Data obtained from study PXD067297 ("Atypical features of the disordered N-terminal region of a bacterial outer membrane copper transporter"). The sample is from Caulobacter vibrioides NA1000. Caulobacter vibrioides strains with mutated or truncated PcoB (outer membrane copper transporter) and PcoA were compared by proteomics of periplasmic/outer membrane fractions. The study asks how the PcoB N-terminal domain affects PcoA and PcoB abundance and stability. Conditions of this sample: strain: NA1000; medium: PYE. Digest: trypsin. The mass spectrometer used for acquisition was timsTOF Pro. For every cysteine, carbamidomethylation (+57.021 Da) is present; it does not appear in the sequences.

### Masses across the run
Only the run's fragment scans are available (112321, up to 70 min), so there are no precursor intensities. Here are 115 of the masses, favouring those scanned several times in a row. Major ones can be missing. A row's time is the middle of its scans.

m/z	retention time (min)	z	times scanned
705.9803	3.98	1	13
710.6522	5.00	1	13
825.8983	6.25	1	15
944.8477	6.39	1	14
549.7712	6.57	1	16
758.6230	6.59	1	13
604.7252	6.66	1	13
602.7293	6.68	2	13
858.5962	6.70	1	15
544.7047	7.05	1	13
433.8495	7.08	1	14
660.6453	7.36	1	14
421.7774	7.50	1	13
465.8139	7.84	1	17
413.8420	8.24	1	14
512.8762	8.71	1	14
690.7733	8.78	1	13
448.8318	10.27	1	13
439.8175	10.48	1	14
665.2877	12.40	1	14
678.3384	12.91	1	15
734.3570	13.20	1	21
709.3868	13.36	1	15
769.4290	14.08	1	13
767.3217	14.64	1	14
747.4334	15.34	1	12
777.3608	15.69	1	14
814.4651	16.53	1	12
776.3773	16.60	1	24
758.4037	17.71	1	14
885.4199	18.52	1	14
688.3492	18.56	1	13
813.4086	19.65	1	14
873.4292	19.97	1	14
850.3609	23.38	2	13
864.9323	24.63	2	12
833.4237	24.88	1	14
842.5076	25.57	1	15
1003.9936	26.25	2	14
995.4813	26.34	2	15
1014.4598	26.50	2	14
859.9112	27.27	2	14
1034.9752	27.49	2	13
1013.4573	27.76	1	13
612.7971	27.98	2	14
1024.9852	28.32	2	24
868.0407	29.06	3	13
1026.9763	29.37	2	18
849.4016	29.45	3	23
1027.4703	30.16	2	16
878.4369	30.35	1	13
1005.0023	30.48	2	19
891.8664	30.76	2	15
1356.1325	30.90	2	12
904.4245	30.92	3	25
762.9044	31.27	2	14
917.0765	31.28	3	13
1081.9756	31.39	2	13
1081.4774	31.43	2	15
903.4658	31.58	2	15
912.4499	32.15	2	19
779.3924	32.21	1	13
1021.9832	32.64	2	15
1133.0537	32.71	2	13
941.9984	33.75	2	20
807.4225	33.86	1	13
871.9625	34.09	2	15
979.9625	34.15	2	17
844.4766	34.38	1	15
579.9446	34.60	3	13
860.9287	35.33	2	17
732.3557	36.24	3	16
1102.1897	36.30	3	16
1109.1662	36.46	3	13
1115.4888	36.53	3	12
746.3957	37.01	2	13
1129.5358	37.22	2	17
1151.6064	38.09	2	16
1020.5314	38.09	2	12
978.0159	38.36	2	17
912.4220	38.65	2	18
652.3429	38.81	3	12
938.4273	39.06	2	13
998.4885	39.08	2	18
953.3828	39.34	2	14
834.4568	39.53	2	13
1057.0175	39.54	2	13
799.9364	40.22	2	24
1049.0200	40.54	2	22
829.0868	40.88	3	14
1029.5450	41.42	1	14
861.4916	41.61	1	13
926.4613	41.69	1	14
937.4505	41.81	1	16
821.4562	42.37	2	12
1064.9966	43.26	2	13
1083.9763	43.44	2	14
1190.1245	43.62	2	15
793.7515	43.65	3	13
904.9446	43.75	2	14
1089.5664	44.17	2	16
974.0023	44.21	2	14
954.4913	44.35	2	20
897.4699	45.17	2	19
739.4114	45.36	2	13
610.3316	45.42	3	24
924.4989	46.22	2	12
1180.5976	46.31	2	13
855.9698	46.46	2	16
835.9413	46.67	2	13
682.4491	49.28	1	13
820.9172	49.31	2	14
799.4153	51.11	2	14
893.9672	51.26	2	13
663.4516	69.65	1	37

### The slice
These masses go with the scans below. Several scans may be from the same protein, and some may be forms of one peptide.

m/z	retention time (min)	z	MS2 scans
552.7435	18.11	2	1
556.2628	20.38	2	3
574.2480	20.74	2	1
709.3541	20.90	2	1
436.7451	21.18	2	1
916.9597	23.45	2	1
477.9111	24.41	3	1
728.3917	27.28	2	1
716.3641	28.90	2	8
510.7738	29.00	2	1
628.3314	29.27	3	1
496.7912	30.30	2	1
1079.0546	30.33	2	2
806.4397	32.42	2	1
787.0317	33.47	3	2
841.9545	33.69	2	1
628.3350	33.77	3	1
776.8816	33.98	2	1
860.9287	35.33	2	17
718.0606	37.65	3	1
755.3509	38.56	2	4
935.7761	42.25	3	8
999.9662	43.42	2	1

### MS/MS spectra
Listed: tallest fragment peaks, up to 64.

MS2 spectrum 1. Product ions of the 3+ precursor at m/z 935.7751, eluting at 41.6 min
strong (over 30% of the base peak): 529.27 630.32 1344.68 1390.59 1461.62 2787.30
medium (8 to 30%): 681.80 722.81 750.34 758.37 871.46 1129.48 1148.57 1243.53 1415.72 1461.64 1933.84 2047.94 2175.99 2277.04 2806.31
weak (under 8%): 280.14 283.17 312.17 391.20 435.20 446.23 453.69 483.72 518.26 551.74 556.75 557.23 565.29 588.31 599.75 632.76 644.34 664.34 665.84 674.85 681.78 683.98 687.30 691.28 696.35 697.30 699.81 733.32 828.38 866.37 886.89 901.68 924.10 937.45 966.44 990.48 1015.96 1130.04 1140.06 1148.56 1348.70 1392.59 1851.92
Labelled peaks: y4+ at 529.27 | y5+ at 630.32 | y6+ at 758.37 | y7+ at 871.46 | y9+ at 1148.57 | y11+ at 1344.68 | y12+ at 1415.72 | b3+ at 435.20 | b6+ at 750.34 | b8++ at 483.72 | b9+ at 1129.48 | b10+ at 1243.53 | b11+ at 1390.59 | b12+ at 1461.62 | b17+ at 2047.94 | b18+ at 2175.99 | b19+ at 2277.04 | y11-NH3++ at 664.34 | b6-NH3+ at 733.32 | b11-NH3++ at 687.30 | b12-NH3++ at 722.81 | b17-NH3++ at 1015.96 | NYI internal at 391.20
Best match: RYDDTVDTYNFAPVNYIQTPQER, firm
Source protein: TonB-dependent receptor (CCNA_02910, A0A0H3CBS1)

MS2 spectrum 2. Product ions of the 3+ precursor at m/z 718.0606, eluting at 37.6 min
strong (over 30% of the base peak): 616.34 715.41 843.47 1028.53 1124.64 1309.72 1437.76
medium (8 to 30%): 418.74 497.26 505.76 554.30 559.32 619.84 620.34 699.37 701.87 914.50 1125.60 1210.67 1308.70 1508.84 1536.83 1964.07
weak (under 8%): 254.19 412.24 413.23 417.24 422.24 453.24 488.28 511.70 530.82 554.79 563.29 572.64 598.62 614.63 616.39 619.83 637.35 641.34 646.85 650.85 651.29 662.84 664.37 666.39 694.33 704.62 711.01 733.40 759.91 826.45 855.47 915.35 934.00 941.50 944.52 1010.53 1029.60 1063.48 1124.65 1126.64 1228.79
Labelled peaks: y3+ at 417.24 | y4+ at 488.28 | y5+ at 559.32 | y6+ at 616.34 | y7+ at 715.41 | y8+ at 843.47 | y8++ at 422.24 | y9+ at 914.50 | y11+ at 1124.64 | b6+ at 666.39 | b9+ at 941.50 | b10+ at 1028.53 | b11+ at 1125.60 | b12++ at 619.84 | b13+ at 1309.72 | b14+ at 1437.76 | b15+ at 1536.83 | y8-NH3+ at 826.45 | y8-H2O++ at 413.23 | y13-NH3++ at 641.34 | b8-H2O++ at 418.74 | b10-H2O+ at 1010.53 | b10-H2O++ at 505.76 | b11-H2O++ at 554.30 | b11-NH3++ at 554.79 | b13-NH3++ at 646.85 | b15-H2O++ at 759.91 | a15+ at 1508.84
Best match: IARPDLTSSSPIAQVGAAELR, firm
Source protein: TonB-dependent receptor (CCNA_02910, A0A0H3CBS1)

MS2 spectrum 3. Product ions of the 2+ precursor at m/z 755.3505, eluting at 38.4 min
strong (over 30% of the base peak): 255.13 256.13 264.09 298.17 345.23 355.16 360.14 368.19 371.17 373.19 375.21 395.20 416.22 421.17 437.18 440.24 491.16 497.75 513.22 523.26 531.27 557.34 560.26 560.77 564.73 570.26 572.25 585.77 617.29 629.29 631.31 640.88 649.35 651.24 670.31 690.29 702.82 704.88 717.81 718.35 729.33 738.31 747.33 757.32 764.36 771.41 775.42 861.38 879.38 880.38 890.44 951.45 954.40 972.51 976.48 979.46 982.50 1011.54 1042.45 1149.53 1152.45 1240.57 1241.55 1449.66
Labelled peaks: y10+ at 1042.45 | b4+ at 355.16 | b6+ at 631.31 | b7+ at 718.35 | y9-H2O+ at 861.38
Best match: GEAPIYSADLTMGAN, fair
Source protein: TonB-dependent receptor (CCNA_02910, A0A0H3CBS1), if the peptide is right

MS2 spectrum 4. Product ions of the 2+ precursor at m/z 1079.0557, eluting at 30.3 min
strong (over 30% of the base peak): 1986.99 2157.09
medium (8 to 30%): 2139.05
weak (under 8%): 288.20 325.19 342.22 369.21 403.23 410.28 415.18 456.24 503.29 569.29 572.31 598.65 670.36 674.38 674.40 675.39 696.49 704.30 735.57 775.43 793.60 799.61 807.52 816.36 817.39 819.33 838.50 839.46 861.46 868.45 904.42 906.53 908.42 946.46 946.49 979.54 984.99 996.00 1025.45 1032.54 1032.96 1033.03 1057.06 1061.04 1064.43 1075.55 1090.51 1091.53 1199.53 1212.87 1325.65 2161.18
Labelled peaks: y3+ at 403.23 | y6+ at 674.38 | y7+ at 775.43 | y9+ at 946.49 | y20+ at 1986.99 | b4+ at 325.19 | b9+ at 839.46 | b14+ at 1325.65 | y20-H2O++ at 984.99 | p+ at 2157.09 | PGIT internal at 369.21
Best match: AVPGITSNVNNGSNGTATVDLR, fair
Source protein: TonB-dependent receptor (CCNA_02910, A0A0H3CBS1), if the peptide is right

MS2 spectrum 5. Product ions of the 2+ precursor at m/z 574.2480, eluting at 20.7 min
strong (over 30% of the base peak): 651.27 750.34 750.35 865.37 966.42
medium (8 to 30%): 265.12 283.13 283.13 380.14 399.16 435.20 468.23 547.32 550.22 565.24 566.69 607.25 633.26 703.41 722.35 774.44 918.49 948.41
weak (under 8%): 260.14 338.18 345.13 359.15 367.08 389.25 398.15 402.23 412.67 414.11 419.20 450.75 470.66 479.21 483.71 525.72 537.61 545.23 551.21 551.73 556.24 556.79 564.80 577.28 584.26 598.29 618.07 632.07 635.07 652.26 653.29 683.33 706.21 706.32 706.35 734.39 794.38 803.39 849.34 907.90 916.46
Relative to scan 1, this peptide measures about 1657.82 Da lighter. Shared peaks include scan 1's b3+, b6+ and b8++.
Labelled peaks: y2+ at 283.13 | y3+ at 398.15 | b3+ at 435.20 | b4+ at 550.22 | b5+ at 651.27 | b6+ at 750.34 | b7+ at 865.37 | b8+ at 966.42 | b8++ at 483.71 | y2-H2O+ at 265.12 | y3-H2O+ at 380.14 | y4-H2O+ at 479.21 | b5-H2O+ at 633.26 | b8-H2O+ at 948.41 | a6+ at 722.35 | p-H2O++ at 565.24
Best match: RYDDTVDTY, firm
Source protein: TonB-dependent receptor (CCNA_02910, A0A0H3CBS1)

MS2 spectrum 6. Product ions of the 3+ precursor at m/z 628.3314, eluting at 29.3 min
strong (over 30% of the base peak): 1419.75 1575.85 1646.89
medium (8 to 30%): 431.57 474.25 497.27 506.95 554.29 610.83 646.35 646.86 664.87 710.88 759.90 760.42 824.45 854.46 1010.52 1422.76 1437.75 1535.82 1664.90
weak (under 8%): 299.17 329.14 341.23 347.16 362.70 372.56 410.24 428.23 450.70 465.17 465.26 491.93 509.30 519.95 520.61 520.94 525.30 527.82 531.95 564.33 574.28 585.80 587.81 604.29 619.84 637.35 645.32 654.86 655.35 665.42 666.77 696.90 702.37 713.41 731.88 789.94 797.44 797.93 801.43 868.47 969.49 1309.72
Against scan 2, this peptide measures about 269.19 Da lighter. Shared peaks include that scan's b12++, b13+ and b14+. Shifted by that mass: that scan's y6+ to 347.16 (y4+ here), y8+ to 574.28 (y6+ here), y9+ to 645.32 (y7+ here).
Labelled peaks: y4+ at 347.16 | y6+ at 574.28 | y7+ at 645.32 | b3+ at 341.23 | b8+ at 854.46 | b12++ at 619.84 | b13+ at 1309.72 | b13++ at 655.35 | b14+ at 1437.75 | b16++ at 797.44 | b17+ at 1664.90 | b18++ at 868.47 | y4-H2O+ at 329.14 | b10-H2O+ at 1010.52 | b11-H2O++ at 554.29 | b12-H2O++ at 610.83 | b13-H2O++ at 646.35 | b13-NH3++ at 646.86 | b14-H2O+ at 1419.75 | b14-NH3++ at 710.88 | b15-H2O++ at 759.90 | b15-NH3++ at 760.42 | b16-H2O+ at 1575.85 | b17-H2O+ at 1646.89 | b17-NH3++ at 824.45 | AQV internal at 299.17 | PIAQ internal at 410.24
Best match: IARPDLTSSSPIAQVGAAE, firm
Source protein: TonB-dependent receptor (CCNA_02910, A0A0H3CBS1)

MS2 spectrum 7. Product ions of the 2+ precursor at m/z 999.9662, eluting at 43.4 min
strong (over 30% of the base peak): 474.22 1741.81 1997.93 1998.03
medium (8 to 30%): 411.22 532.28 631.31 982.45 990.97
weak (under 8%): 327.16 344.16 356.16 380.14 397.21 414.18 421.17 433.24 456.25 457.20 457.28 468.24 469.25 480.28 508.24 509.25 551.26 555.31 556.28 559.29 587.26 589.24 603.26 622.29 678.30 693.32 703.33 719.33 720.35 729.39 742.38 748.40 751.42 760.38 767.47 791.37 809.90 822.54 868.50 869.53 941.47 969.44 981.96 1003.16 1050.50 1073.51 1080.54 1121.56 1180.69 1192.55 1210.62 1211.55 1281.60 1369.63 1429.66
Labelled peaks: y5+ at 622.29 | y6+ at 693.32 | y9+ at 982.45 | y12+ at 1281.60 | y16+ at 1741.81 | b5+ at 468.24 | b6+ at 631.31 | y3-NH3+ at 344.16 | y11-H2O+ at 1192.55 | p-H2O++ at 990.97 | EAPI internal at 411.22 | PIYSA internal at 532.28
Best match: GEAPIYSADLTMGANFADR, good
Source protein: TonB-dependent receptor (CCNA_02910, A0A0H3CBS1)

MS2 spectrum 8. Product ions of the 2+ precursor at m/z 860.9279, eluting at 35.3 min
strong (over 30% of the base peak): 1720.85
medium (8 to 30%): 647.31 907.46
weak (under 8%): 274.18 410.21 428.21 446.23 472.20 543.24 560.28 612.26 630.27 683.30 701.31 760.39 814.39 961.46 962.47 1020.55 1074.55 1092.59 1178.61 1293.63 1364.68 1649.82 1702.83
Labelled peaks: y2+ at 274.18 | y4+ at 446.23 | y5+ at 560.28 | y6+ at 647.31 | y7+ at 760.39 | y8+ at 907.46 | y9+ at 1020.55 | y11+ at 1178.61 | y12+ at 1293.63 | y13+ at 1364.68 | y16+ at 1649.82 | b5+ at 428.21 | b6+ at 543.24 | b7+ at 630.27 | b8+ at 701.31 | b9+ at 814.39 | b10+ at 961.46 | b11+ at 1074.55 | b5-H2O+ at 410.21 | b7-H2O+ at 612.26 | b8-H2O+ at 683.30 | p+ at 1720.85 | PTSAD internal at 472.20 | b10+ isotope at 962.47
Best match: APTSADSALFLSNGDVR, firm
Source protein: TonB-dependent receptor (CCNA_02910, A0A0H3CBS1)

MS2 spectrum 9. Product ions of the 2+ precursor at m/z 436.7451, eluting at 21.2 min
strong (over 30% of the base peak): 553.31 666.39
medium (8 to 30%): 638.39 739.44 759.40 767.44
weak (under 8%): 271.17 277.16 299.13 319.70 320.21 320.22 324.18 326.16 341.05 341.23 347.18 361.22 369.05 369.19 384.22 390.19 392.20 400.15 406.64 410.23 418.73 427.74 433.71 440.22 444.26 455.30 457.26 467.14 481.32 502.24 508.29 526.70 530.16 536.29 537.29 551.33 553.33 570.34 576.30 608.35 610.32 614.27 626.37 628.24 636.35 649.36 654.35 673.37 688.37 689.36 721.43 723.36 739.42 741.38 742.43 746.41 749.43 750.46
Labelled peaks: y6+ at 688.37 | y7+ at 759.40 | b3+ at 341.23 | b5+ at 553.31 | b5++ at 277.16 | b6+ at 666.39 | b7+ at 767.44 | b7++ at 384.22 | y7-H2O+ at 741.38 | b6-NH3+ at 649.36 | b7-H2O+ at 749.43 | a7+ at 739.44 | p-H2O++ at 427.74 | ARPD internal at 440.22
Best match: IARPDLTS, firm
Source protein: TonB-dependent receptor (CCNA_02910, A0A0H3CBS1)

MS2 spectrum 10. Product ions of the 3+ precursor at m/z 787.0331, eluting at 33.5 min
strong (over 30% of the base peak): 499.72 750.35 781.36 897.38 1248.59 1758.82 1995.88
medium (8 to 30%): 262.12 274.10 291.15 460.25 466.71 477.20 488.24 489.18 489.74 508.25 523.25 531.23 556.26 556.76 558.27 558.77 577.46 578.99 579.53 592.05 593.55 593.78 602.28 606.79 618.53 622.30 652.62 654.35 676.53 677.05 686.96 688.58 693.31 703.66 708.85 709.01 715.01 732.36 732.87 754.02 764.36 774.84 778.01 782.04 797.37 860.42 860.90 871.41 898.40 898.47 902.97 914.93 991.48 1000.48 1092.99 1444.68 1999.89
Labelled peaks: y4+ at 508.25 | y5+ at 622.30 | y7+ at 750.35 | y8+ at 897.38 | y9++ at 499.72 | y10++ at 556.26 | y17++ at 914.93 | y20+++ at 715.01 | b6+ at 602.28 | b9++ at 488.24 | b12+ at 1248.59 | b21++ at 1092.99 | b11-H2O++ at 558.27 | b11-NH3++ at 558.77 | b14-H2O+ at 1444.68 | b17-NH3++ at 860.90 | p-NH3+++ at 781.36 | NF internal at 262.12 | DLTM(ox) internal at 477.20 | y10++ isotope at 556.76
Best match: TDKGEAPIYSADLTM(ox)GANFADR, good
Source protein: TonB-dependent receptor (CCNA_02910, A0A0H3CBS1)

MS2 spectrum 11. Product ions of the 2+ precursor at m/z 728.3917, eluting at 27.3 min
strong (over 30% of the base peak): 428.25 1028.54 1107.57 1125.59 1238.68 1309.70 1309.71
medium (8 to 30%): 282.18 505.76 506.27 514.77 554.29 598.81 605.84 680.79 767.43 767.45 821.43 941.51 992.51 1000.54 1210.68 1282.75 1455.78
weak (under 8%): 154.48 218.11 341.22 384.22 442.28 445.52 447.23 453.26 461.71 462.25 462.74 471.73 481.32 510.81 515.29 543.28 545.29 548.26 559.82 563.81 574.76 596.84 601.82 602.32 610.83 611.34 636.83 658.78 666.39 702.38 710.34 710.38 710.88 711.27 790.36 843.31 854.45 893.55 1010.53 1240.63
Against scan 9, the neutral mass is about 583.29 Da heavier. Recurring here: scan 9's b6+, b7+ and b7++.
Labelled peaks: y2+ at 218.11 | y4+ at 428.25 | y5+ at 515.29 | y6+ at 602.32 | b6+ at 666.39 | b7+ at 767.43 | b7++ at 384.22 | b9+ at 941.51 | b10+ at 1028.54 | b10++ at 514.77 | b11+ at 1125.59 | b12+ at 1238.68 | b13+ at 1309.71 | b9-H2O++ at 462.25 | b9-NH3++ at 462.74 | b10-H2O+ at 1010.53 | b10-H2O++ at 505.76 | b10-NH3++ at 506.27 | b11-H2O+ at 1107.57 | b11-H2O++ at 554.29 | b12-H2O++ at 610.83 | b12-NH3++ at 611.34 | a10+ at 1000.54 | a12+ at 1210.68 | p+ at 1455.78 | PIA internal at 282.18
Best match: IARPDLTSSSPIAQ, firm
Source protein: TonB-dependent receptor (CCNA_02910, A0A0H3CBS1)

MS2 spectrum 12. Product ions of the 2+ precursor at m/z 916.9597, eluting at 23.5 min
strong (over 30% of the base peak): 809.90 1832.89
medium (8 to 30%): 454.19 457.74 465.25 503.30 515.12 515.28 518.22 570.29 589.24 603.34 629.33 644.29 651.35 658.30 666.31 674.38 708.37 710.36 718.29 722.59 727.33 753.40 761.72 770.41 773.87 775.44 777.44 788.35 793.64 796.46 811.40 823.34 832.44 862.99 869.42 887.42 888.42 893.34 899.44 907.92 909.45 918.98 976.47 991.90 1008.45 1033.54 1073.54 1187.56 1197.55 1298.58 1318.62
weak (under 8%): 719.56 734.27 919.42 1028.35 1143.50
Labelled peaks: y5+ at 603.34 | y6+ at 674.38 | y7+ at 775.44 | y8+ at 832.44 | y10+ at 1033.54 | y13+ at 1318.62 | y16++ at 809.90 | b5+ at 515.28 | b6+ at 629.33 | b9+ at 887.42 | y9-NH3++ at 465.25 | y11-NH3+ at 1073.54 | y12-NH3+ at 1187.56 | b9-H2O+ at 869.42
Best match: ITSNVNNGSNGTATVDLR, firm
Source protein: TonB-dependent receptor (CCNA_02910, A0A0H3CBS1)

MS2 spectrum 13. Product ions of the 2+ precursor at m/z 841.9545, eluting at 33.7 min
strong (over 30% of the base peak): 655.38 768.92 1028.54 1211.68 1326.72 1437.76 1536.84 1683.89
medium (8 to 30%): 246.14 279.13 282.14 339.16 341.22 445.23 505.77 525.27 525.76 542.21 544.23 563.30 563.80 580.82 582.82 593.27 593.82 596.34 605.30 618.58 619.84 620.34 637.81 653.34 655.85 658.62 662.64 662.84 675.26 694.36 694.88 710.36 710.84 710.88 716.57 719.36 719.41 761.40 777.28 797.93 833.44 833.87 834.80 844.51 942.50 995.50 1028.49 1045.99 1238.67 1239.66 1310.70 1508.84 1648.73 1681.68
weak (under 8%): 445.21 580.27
Relative to scan 11, this peptide measures about 227.13 Da heavier. Shared peaks include scan 11's b10+ and b12+. Shifted by that mass: scan 11's b13+ to 1536.84 (b15+ here), y4+ to 655.38 (y7+ here).
Labelled peaks: y7+ at 655.38 | b10+ at 1028.54 | b11++ at 563.30 | b12+ at 1238.67 | b12++ at 619.84 | b14+ at 1437.76 | b15+ at 1536.84 | b15++ at 768.92 | b10-H2O++ at 505.77 | b14-NH3++ at 710.88 | a15+ at 1508.84 | p-NH3++ at 833.44 | b11++ isotope at 563.80
Best match: IARPDLTSSSPIAQVGA, good
Source protein: TonB-dependent receptor (CCNA_02910, A0A0H3CBS1)

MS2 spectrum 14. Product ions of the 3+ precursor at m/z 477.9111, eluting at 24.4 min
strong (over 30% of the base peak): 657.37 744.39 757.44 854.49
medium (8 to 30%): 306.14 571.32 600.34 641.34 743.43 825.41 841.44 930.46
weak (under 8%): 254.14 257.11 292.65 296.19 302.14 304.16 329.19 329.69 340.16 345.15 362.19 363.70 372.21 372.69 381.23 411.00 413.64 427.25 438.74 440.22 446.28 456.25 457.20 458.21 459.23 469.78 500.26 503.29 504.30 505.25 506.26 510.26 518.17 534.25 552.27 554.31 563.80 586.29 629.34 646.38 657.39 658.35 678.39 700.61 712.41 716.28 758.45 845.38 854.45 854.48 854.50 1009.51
Labelled peaks: y3+ at 329.19 | y5+ at 571.32 | y10+ at 930.46 | y12++ at 563.80 | b3+ at 306.14 | y4-H2O+ at 440.22 | y9-H2O+ at 825.41 | y11-H2O+ at 1009.51 | y11-H2O++ at 505.25
Best match: TGFVPSGSGAIEPGR, good
Source protein: TonB-dependent receptor (CCNA_02910, A0A0H3CBS1)

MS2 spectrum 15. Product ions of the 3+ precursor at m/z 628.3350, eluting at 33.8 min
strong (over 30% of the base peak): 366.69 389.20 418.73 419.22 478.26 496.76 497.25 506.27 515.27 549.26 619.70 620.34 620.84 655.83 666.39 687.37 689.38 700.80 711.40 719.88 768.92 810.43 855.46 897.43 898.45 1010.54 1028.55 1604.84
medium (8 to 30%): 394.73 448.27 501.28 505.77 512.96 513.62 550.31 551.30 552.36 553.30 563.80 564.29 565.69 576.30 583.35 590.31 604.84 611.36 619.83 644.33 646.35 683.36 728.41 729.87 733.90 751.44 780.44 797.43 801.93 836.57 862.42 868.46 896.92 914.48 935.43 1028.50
The same precursor as scan 6, but 4 min later. Shared peaks include scan 6's b12++, b16++ and b18++.
Labelled peaks: y9+ at 855.46 | b5+ at 553.30 | b6+ at 666.39 | b10+ at 1028.55 | b12++ at 619.83 | b15++ at 768.92 | b16++ at 797.43 | b18++ at 868.46 | b8-H2O++ at 418.73 | b8-NH3++ at 419.22 | b10-H2O+ at 1010.54 | b10-H2O++ at 505.77 | b13-H2O++ at 646.35 | LTSS internal at 389.20 | b12++ isotope at 620.34
Best match: IARPDLTSSSPIAQVGAAE, fair
Source protein: TonB-dependent receptor (CCNA_02910, A0A0H3CBS1), if the peptide is right

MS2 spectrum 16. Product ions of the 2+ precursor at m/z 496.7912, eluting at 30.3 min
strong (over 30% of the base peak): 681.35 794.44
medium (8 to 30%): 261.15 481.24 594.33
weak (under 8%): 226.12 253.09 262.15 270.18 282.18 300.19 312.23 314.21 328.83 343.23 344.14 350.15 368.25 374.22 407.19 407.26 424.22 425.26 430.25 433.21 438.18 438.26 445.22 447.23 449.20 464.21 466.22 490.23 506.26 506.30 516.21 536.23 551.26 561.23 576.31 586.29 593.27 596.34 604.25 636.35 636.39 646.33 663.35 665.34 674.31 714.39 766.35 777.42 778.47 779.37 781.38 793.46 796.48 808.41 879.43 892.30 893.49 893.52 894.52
Labelled peaks: y2+ at 261.15 | y3+ at 424.22 | y4+ at 481.24 | y5+ at 594.33 | y6+ at 681.35 | y7+ at 794.44 | y8+ at 893.52 | b3+ at 312.23 | y3-NH3+ at 407.19 | y4-NH3+ at 464.21 | y6-H2O+ at 663.35 | y7-NH3+ at 777.42 | y8-H2O++ at 438.26 | VLS-H2O internal at 282.18 | VLS internal at 300.19 | LSL internal at 314.21
Best match: VVLSLGYNK, firm
Source protein: TonB-dependent receptor (CCNA_02910, A0A0H3CBS1)

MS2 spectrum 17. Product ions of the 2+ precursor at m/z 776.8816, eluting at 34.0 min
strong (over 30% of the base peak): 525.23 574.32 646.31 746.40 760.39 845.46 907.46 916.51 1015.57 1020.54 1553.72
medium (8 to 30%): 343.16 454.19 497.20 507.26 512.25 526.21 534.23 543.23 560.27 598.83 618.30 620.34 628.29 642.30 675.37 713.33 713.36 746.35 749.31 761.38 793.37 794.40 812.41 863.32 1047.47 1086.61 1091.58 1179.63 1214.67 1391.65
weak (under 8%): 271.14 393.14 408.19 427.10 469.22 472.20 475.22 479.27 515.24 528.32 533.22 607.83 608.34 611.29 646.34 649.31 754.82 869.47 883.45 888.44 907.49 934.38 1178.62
Compared with scan 8, the neutral mass is about 168.09 Da lighter. The peaks in common include scan 8's y5+, y7+, y8+, y9+ and y11+. Moved by the same mass: that scan's b8+ to 533.22 (b6+ here), b9+ to 646.31 (b7+ here), b10+ to 793.37 (b8+ here).
Labelled peaks: y5+ at 560.27 | y7+ at 760.39 | y8+ at 907.46 | y9+ at 1020.54 | y10+ at 1091.58 | y11+ at 1178.62 | b6+ at 533.22 | b7+ at 646.31 | b8+ at 793.37 | b7-H2O+ at 628.29 | b9-H2O+ at 888.44 | y11+ isotope at 1179.63
Best match: TSADSALFLSNGDVR, good
Source protein: TonB-dependent receptor (CCNA_02910, A0A0H3CBS1)

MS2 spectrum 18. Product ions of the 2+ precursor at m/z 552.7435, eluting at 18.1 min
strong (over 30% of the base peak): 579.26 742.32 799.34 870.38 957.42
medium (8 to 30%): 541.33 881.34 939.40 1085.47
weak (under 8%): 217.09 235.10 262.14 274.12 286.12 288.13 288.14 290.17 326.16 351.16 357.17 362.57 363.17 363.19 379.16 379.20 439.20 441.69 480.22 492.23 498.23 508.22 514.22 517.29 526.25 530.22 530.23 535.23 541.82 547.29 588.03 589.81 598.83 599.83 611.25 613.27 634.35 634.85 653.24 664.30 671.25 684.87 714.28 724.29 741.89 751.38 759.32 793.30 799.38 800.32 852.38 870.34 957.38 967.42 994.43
Labelled peaks: y2+ at 262.14 | y3+ at 363.19 | y4+ at 492.23 | y5+ at 579.26 | y6+ at 742.32 | y7+ at 799.34 | y8+ at 870.38 | y9+ at 957.42 | b2+ at 235.10 | b4+ at 363.17 | b6+ at 613.27 | y8-H2O+ at 852.38 | y9-H2O+ at 939.40 | b3-H2O+ at 288.14 | b5-H2O+ at 508.22 | b7-H2O+ at 724.29 | SAGY internal at 379.16
Best match: FSAGYSETDK, firm
Source protein: TonB-dependent receptor (CCNA_02910, A0A0H3CBS1)

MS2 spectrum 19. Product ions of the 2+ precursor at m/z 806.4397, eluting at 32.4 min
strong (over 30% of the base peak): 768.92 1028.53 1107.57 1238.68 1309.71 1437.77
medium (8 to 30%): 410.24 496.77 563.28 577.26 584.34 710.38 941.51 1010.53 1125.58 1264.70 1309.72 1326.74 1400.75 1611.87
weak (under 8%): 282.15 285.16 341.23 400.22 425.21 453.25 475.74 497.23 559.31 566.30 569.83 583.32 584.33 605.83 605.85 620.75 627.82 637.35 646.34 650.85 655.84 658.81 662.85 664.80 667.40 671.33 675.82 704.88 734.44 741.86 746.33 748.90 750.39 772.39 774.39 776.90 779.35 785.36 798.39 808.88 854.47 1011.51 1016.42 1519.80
Relative to scan 13, the neutral mass is about 71.03 Da lighter. Recurring here: scan 13's b10+, b12+, b14+ and b15++. Moved by the same mass: scan 13's y7+ to 584.34 (y6+ here).
Labelled peaks: y6+ at 584.34 | b3+ at 341.23 | b8+ at 854.47 | b9+ at 941.51 | b10+ at 1028.53 | b11+ at 1125.58 | b12+ at 1238.68 | b13+ at 1309.71 | b14+ at 1437.77 | b15++ at 768.92 | y3-H2O+ at 285.16 | b10-H2O+ at 1010.53 | b10-NH3+ at 1011.51 | b11-H2O+ at 1107.57 | b14-H2O++ at 710.38 | b15-NH3+ at 1519.80 | p+ at 1611.87 | PIAQ internal at 410.24
Best match: IARPDLTSSSPIAQVG, firm
Source protein: TonB-dependent receptor (CCNA_02910, A0A0H3CBS1)

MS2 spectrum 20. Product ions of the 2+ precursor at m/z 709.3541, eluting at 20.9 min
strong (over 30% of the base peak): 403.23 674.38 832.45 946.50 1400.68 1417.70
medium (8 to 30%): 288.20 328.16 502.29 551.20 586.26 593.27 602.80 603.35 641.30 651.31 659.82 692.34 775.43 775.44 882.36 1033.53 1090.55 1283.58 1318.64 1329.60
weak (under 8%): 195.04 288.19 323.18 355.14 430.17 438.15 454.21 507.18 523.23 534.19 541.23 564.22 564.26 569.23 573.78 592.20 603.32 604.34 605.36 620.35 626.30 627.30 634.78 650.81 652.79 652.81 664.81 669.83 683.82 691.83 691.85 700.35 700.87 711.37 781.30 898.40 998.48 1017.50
Relative to scan 12, the neutral mass is about 415.21 Da lighter. Shared peaks include scan 12's y5+, y6+, y7+, y8+, y10+ and y13+.
Labelled peaks: y3+ at 403.23 | y4+ at 502.29 | y5+ at 603.35 | y6+ at 674.38 | y7+ at 775.43 | y8+ at 832.45 | y9+ at 946.50 | y10+ at 1033.53 | y11+ at 1090.55 | y12++ at 602.80 | y13+ at 1318.64 | y13++ at 659.82 | b3+ at 328.16 | b6+ at 586.26 | y13-H2O++ at 650.81 | y13-NH3++ at 651.31 | b5-H2O+ at 454.21 | b6-NH3+ at 569.23 | b10-H2O+ at 898.40 | p-H2O++ at 700.35 | p+ at 1417.70
Best match: VNNGSNGTATVDLR, firm
Source protein: TonB-dependent receptor (CCNA_02910, A0A0H3CBS1)

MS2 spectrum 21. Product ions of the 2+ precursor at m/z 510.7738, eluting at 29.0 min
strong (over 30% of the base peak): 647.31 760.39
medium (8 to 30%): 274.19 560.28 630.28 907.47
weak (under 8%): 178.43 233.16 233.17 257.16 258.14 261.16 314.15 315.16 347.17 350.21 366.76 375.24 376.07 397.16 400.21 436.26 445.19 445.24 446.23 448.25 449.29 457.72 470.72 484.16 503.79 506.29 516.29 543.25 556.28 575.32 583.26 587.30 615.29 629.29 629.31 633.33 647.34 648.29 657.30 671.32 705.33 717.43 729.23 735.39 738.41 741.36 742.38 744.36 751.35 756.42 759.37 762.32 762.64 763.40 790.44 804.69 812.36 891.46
Relative to scan 17, this peptide measures about 532.22 Da lighter. Recurring here: scan 17's y5+, y7+ and y8+. Shifted by that mass: that scan's b8+ to 261.16 (b2+ here).
Labelled peaks: y2+ at 274.19 | y4+ at 446.23 | y5+ at 560.28 | y6+ at 647.31 | y7+ at 760.39 | y8+ at 907.47 | b2+ at 261.16 | b5+ at 575.32 | y2-NH3+ at 257.16 | y5-NH3+ at 543.25 | y6-H2O+ at 629.29 | y6-NH3+ at 630.28 | y7-H2O+ at 742.38 | a2+ at 233.16 | LSN internal at 315.16
Best match: LFLSNGDVR, firm
Source protein: TonB-dependent receptor (CCNA_02910, A0A0H3CBS1)

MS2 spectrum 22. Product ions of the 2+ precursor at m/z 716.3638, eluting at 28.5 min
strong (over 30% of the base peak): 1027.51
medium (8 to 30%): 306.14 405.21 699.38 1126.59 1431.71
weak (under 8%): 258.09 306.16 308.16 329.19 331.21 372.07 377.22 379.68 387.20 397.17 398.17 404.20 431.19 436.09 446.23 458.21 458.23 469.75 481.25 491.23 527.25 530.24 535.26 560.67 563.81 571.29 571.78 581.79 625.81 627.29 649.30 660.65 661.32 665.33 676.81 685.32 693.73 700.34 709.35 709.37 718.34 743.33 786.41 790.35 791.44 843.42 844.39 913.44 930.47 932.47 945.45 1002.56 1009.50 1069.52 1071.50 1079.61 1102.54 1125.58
The same neutral mass as scan 14, in a different charge state, but 4 min later. The peaks in common include that scan's b3+, y3+ and y10+.
Labelled peaks: y3+ at 329.19 | y4+ at 458.23 | y7+ at 699.38 | y8+ at 786.41 | y9+ at 843.42 | y10+ at 930.47 | y11+ at 1027.51 | y12+ at 1126.59 | b3+ at 306.14 | b4+ at 405.21 | y10-NH3+ at 913.44 | y11-H2O+ at 1009.50 | b4-H2O+ at 387.20 | b6-H2O+ at 571.29 | a4+ at 377.22 | p+ at 1431.71
Best match: TGFVPSGSGAIEPGR, firm
Source protein: TonB-dependent receptor (CCNA_02910, A0A0H3CBS1)

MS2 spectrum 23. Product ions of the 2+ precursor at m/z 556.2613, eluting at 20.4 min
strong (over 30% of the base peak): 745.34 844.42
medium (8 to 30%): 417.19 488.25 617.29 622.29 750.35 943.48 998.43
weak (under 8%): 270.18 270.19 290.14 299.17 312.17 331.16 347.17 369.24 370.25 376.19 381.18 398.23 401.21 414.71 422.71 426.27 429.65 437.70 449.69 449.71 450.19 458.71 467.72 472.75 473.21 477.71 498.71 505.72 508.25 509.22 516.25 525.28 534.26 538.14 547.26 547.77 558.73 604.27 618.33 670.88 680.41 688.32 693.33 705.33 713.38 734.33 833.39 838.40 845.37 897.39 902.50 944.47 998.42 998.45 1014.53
Relative to scan 10, the neutral mass is about 1247.57 Da lighter. Recurring here: that scan's y4+, y5+, y7+ and y8+.
Labelled peaks: y4+ at 508.25 | y5+ at 622.29 | y6+ at 693.33 | y6++ at 347.17 | y7+ at 750.35 | y8+ at 897.39 | y9+ at 998.43 | b6+ at 604.27 | y8-CH4SO+ at 833.39 | b7-NH3+ at 734.33 | p-H2O++ at 547.26
Best match: LTM(ox)GANFADR, firm
Source protein: TonB-dependent receptor (CCNA_02910, A0A0H3CBS1)

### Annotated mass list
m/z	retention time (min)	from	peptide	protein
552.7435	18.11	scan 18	FSAGYSETDK	TonB-dependent receptor (A0A0H3CBS1)
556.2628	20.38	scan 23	LTM(ox)GANFADR	TonB-dependent receptor (A0A0H3CBS1)
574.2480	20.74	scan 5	RYDDTVDTY	TonB-dependent receptor (A0A0H3CBS1)
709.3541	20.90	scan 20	VNNGSNGTATVDLR	TonB-dependent receptor (A0A0H3CBS1)
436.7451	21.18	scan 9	IARPDLTS	TonB-dependent receptor (A0A0H3CBS1)
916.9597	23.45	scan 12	ITSNVNNGSNGTATVDLR	TonB-dependent receptor (A0A0H3CBS1)
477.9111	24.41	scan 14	TGFVPSGSGAIEPGR	TonB-dependent receptor (A0A0H3CBS1)
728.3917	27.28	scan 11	IARPDLTSSSPIAQ	TonB-dependent receptor (A0A0H3CBS1)
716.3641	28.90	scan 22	TGFVPSGSGAIEPGR	TonB-dependent receptor (A0A0H3CBS1)
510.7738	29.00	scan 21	LFLSNGDVR	TonB-dependent receptor (A0A0H3CBS1)
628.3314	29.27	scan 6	IARPDLTSSSPIAQVGAAE	TonB-dependent receptor (A0A0H3CBS1)
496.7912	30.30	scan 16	VVLSLGYNK	TonB-dependent receptor (A0A0H3CBS1)
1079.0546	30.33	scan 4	AVPGITSNVNNGSNGTATVDLR (uncertain)	TonB-dependent receptor (A0A0H3CBS1), if the peptide is right
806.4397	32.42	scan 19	IARPDLTSSSPIAQVG	TonB-dependent receptor (A0A0H3CBS1)
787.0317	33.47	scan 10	TDKGEAPIYSADLTM(ox)GANFADR	TonB-dependent receptor (A0A0H3CBS1)
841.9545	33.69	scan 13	IARPDLTSSSPIAQVGA	TonB-dependent receptor (A0A0H3CBS1)
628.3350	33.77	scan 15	IARPDLTSSSPIAQVGAAE (uncertain)	TonB-dependent receptor (A0A0H3CBS1), if the peptide is right
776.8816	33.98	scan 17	TSADSALFLSNGDVR	TonB-dependent receptor (A0A0H3CBS1)
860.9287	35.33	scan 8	APTSADSALFLSNGDVR	TonB-dependent receptor (A0A0H3CBS1)
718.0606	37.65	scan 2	IARPDLTSSSPIAQVGAAELR	TonB-dependent receptor (A0A0H3CBS1)
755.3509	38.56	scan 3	GEAPIYSADLTMGAN (uncertain)	TonB-dependent receptor (A0A0H3CBS1), if the peptide is right
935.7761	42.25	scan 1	RYDDTVDTYNFAPVNYIQTPQER	TonB-dependent receptor (A0A0H3CBS1)
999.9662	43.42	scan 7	GEAPIYSADLTMGANFADR	TonB-dependent receptor (A0A0H3CBS1)

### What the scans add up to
- Scans 1, 2, 5, 6, 7, 8, 9, 10, 11, 12, 13, 14, 16, 17, 18, 19, 20, 21, 22 and 23: 19 peptides of TonB-dependent receptor (CCNA_02910, A0A0H3CBS1). These scans cover residues 48-68, 89-106, 177-205, 209-217, 241-255 and 273-312 of its 979 residues. Scans 3, 4 and 15 may belong here too.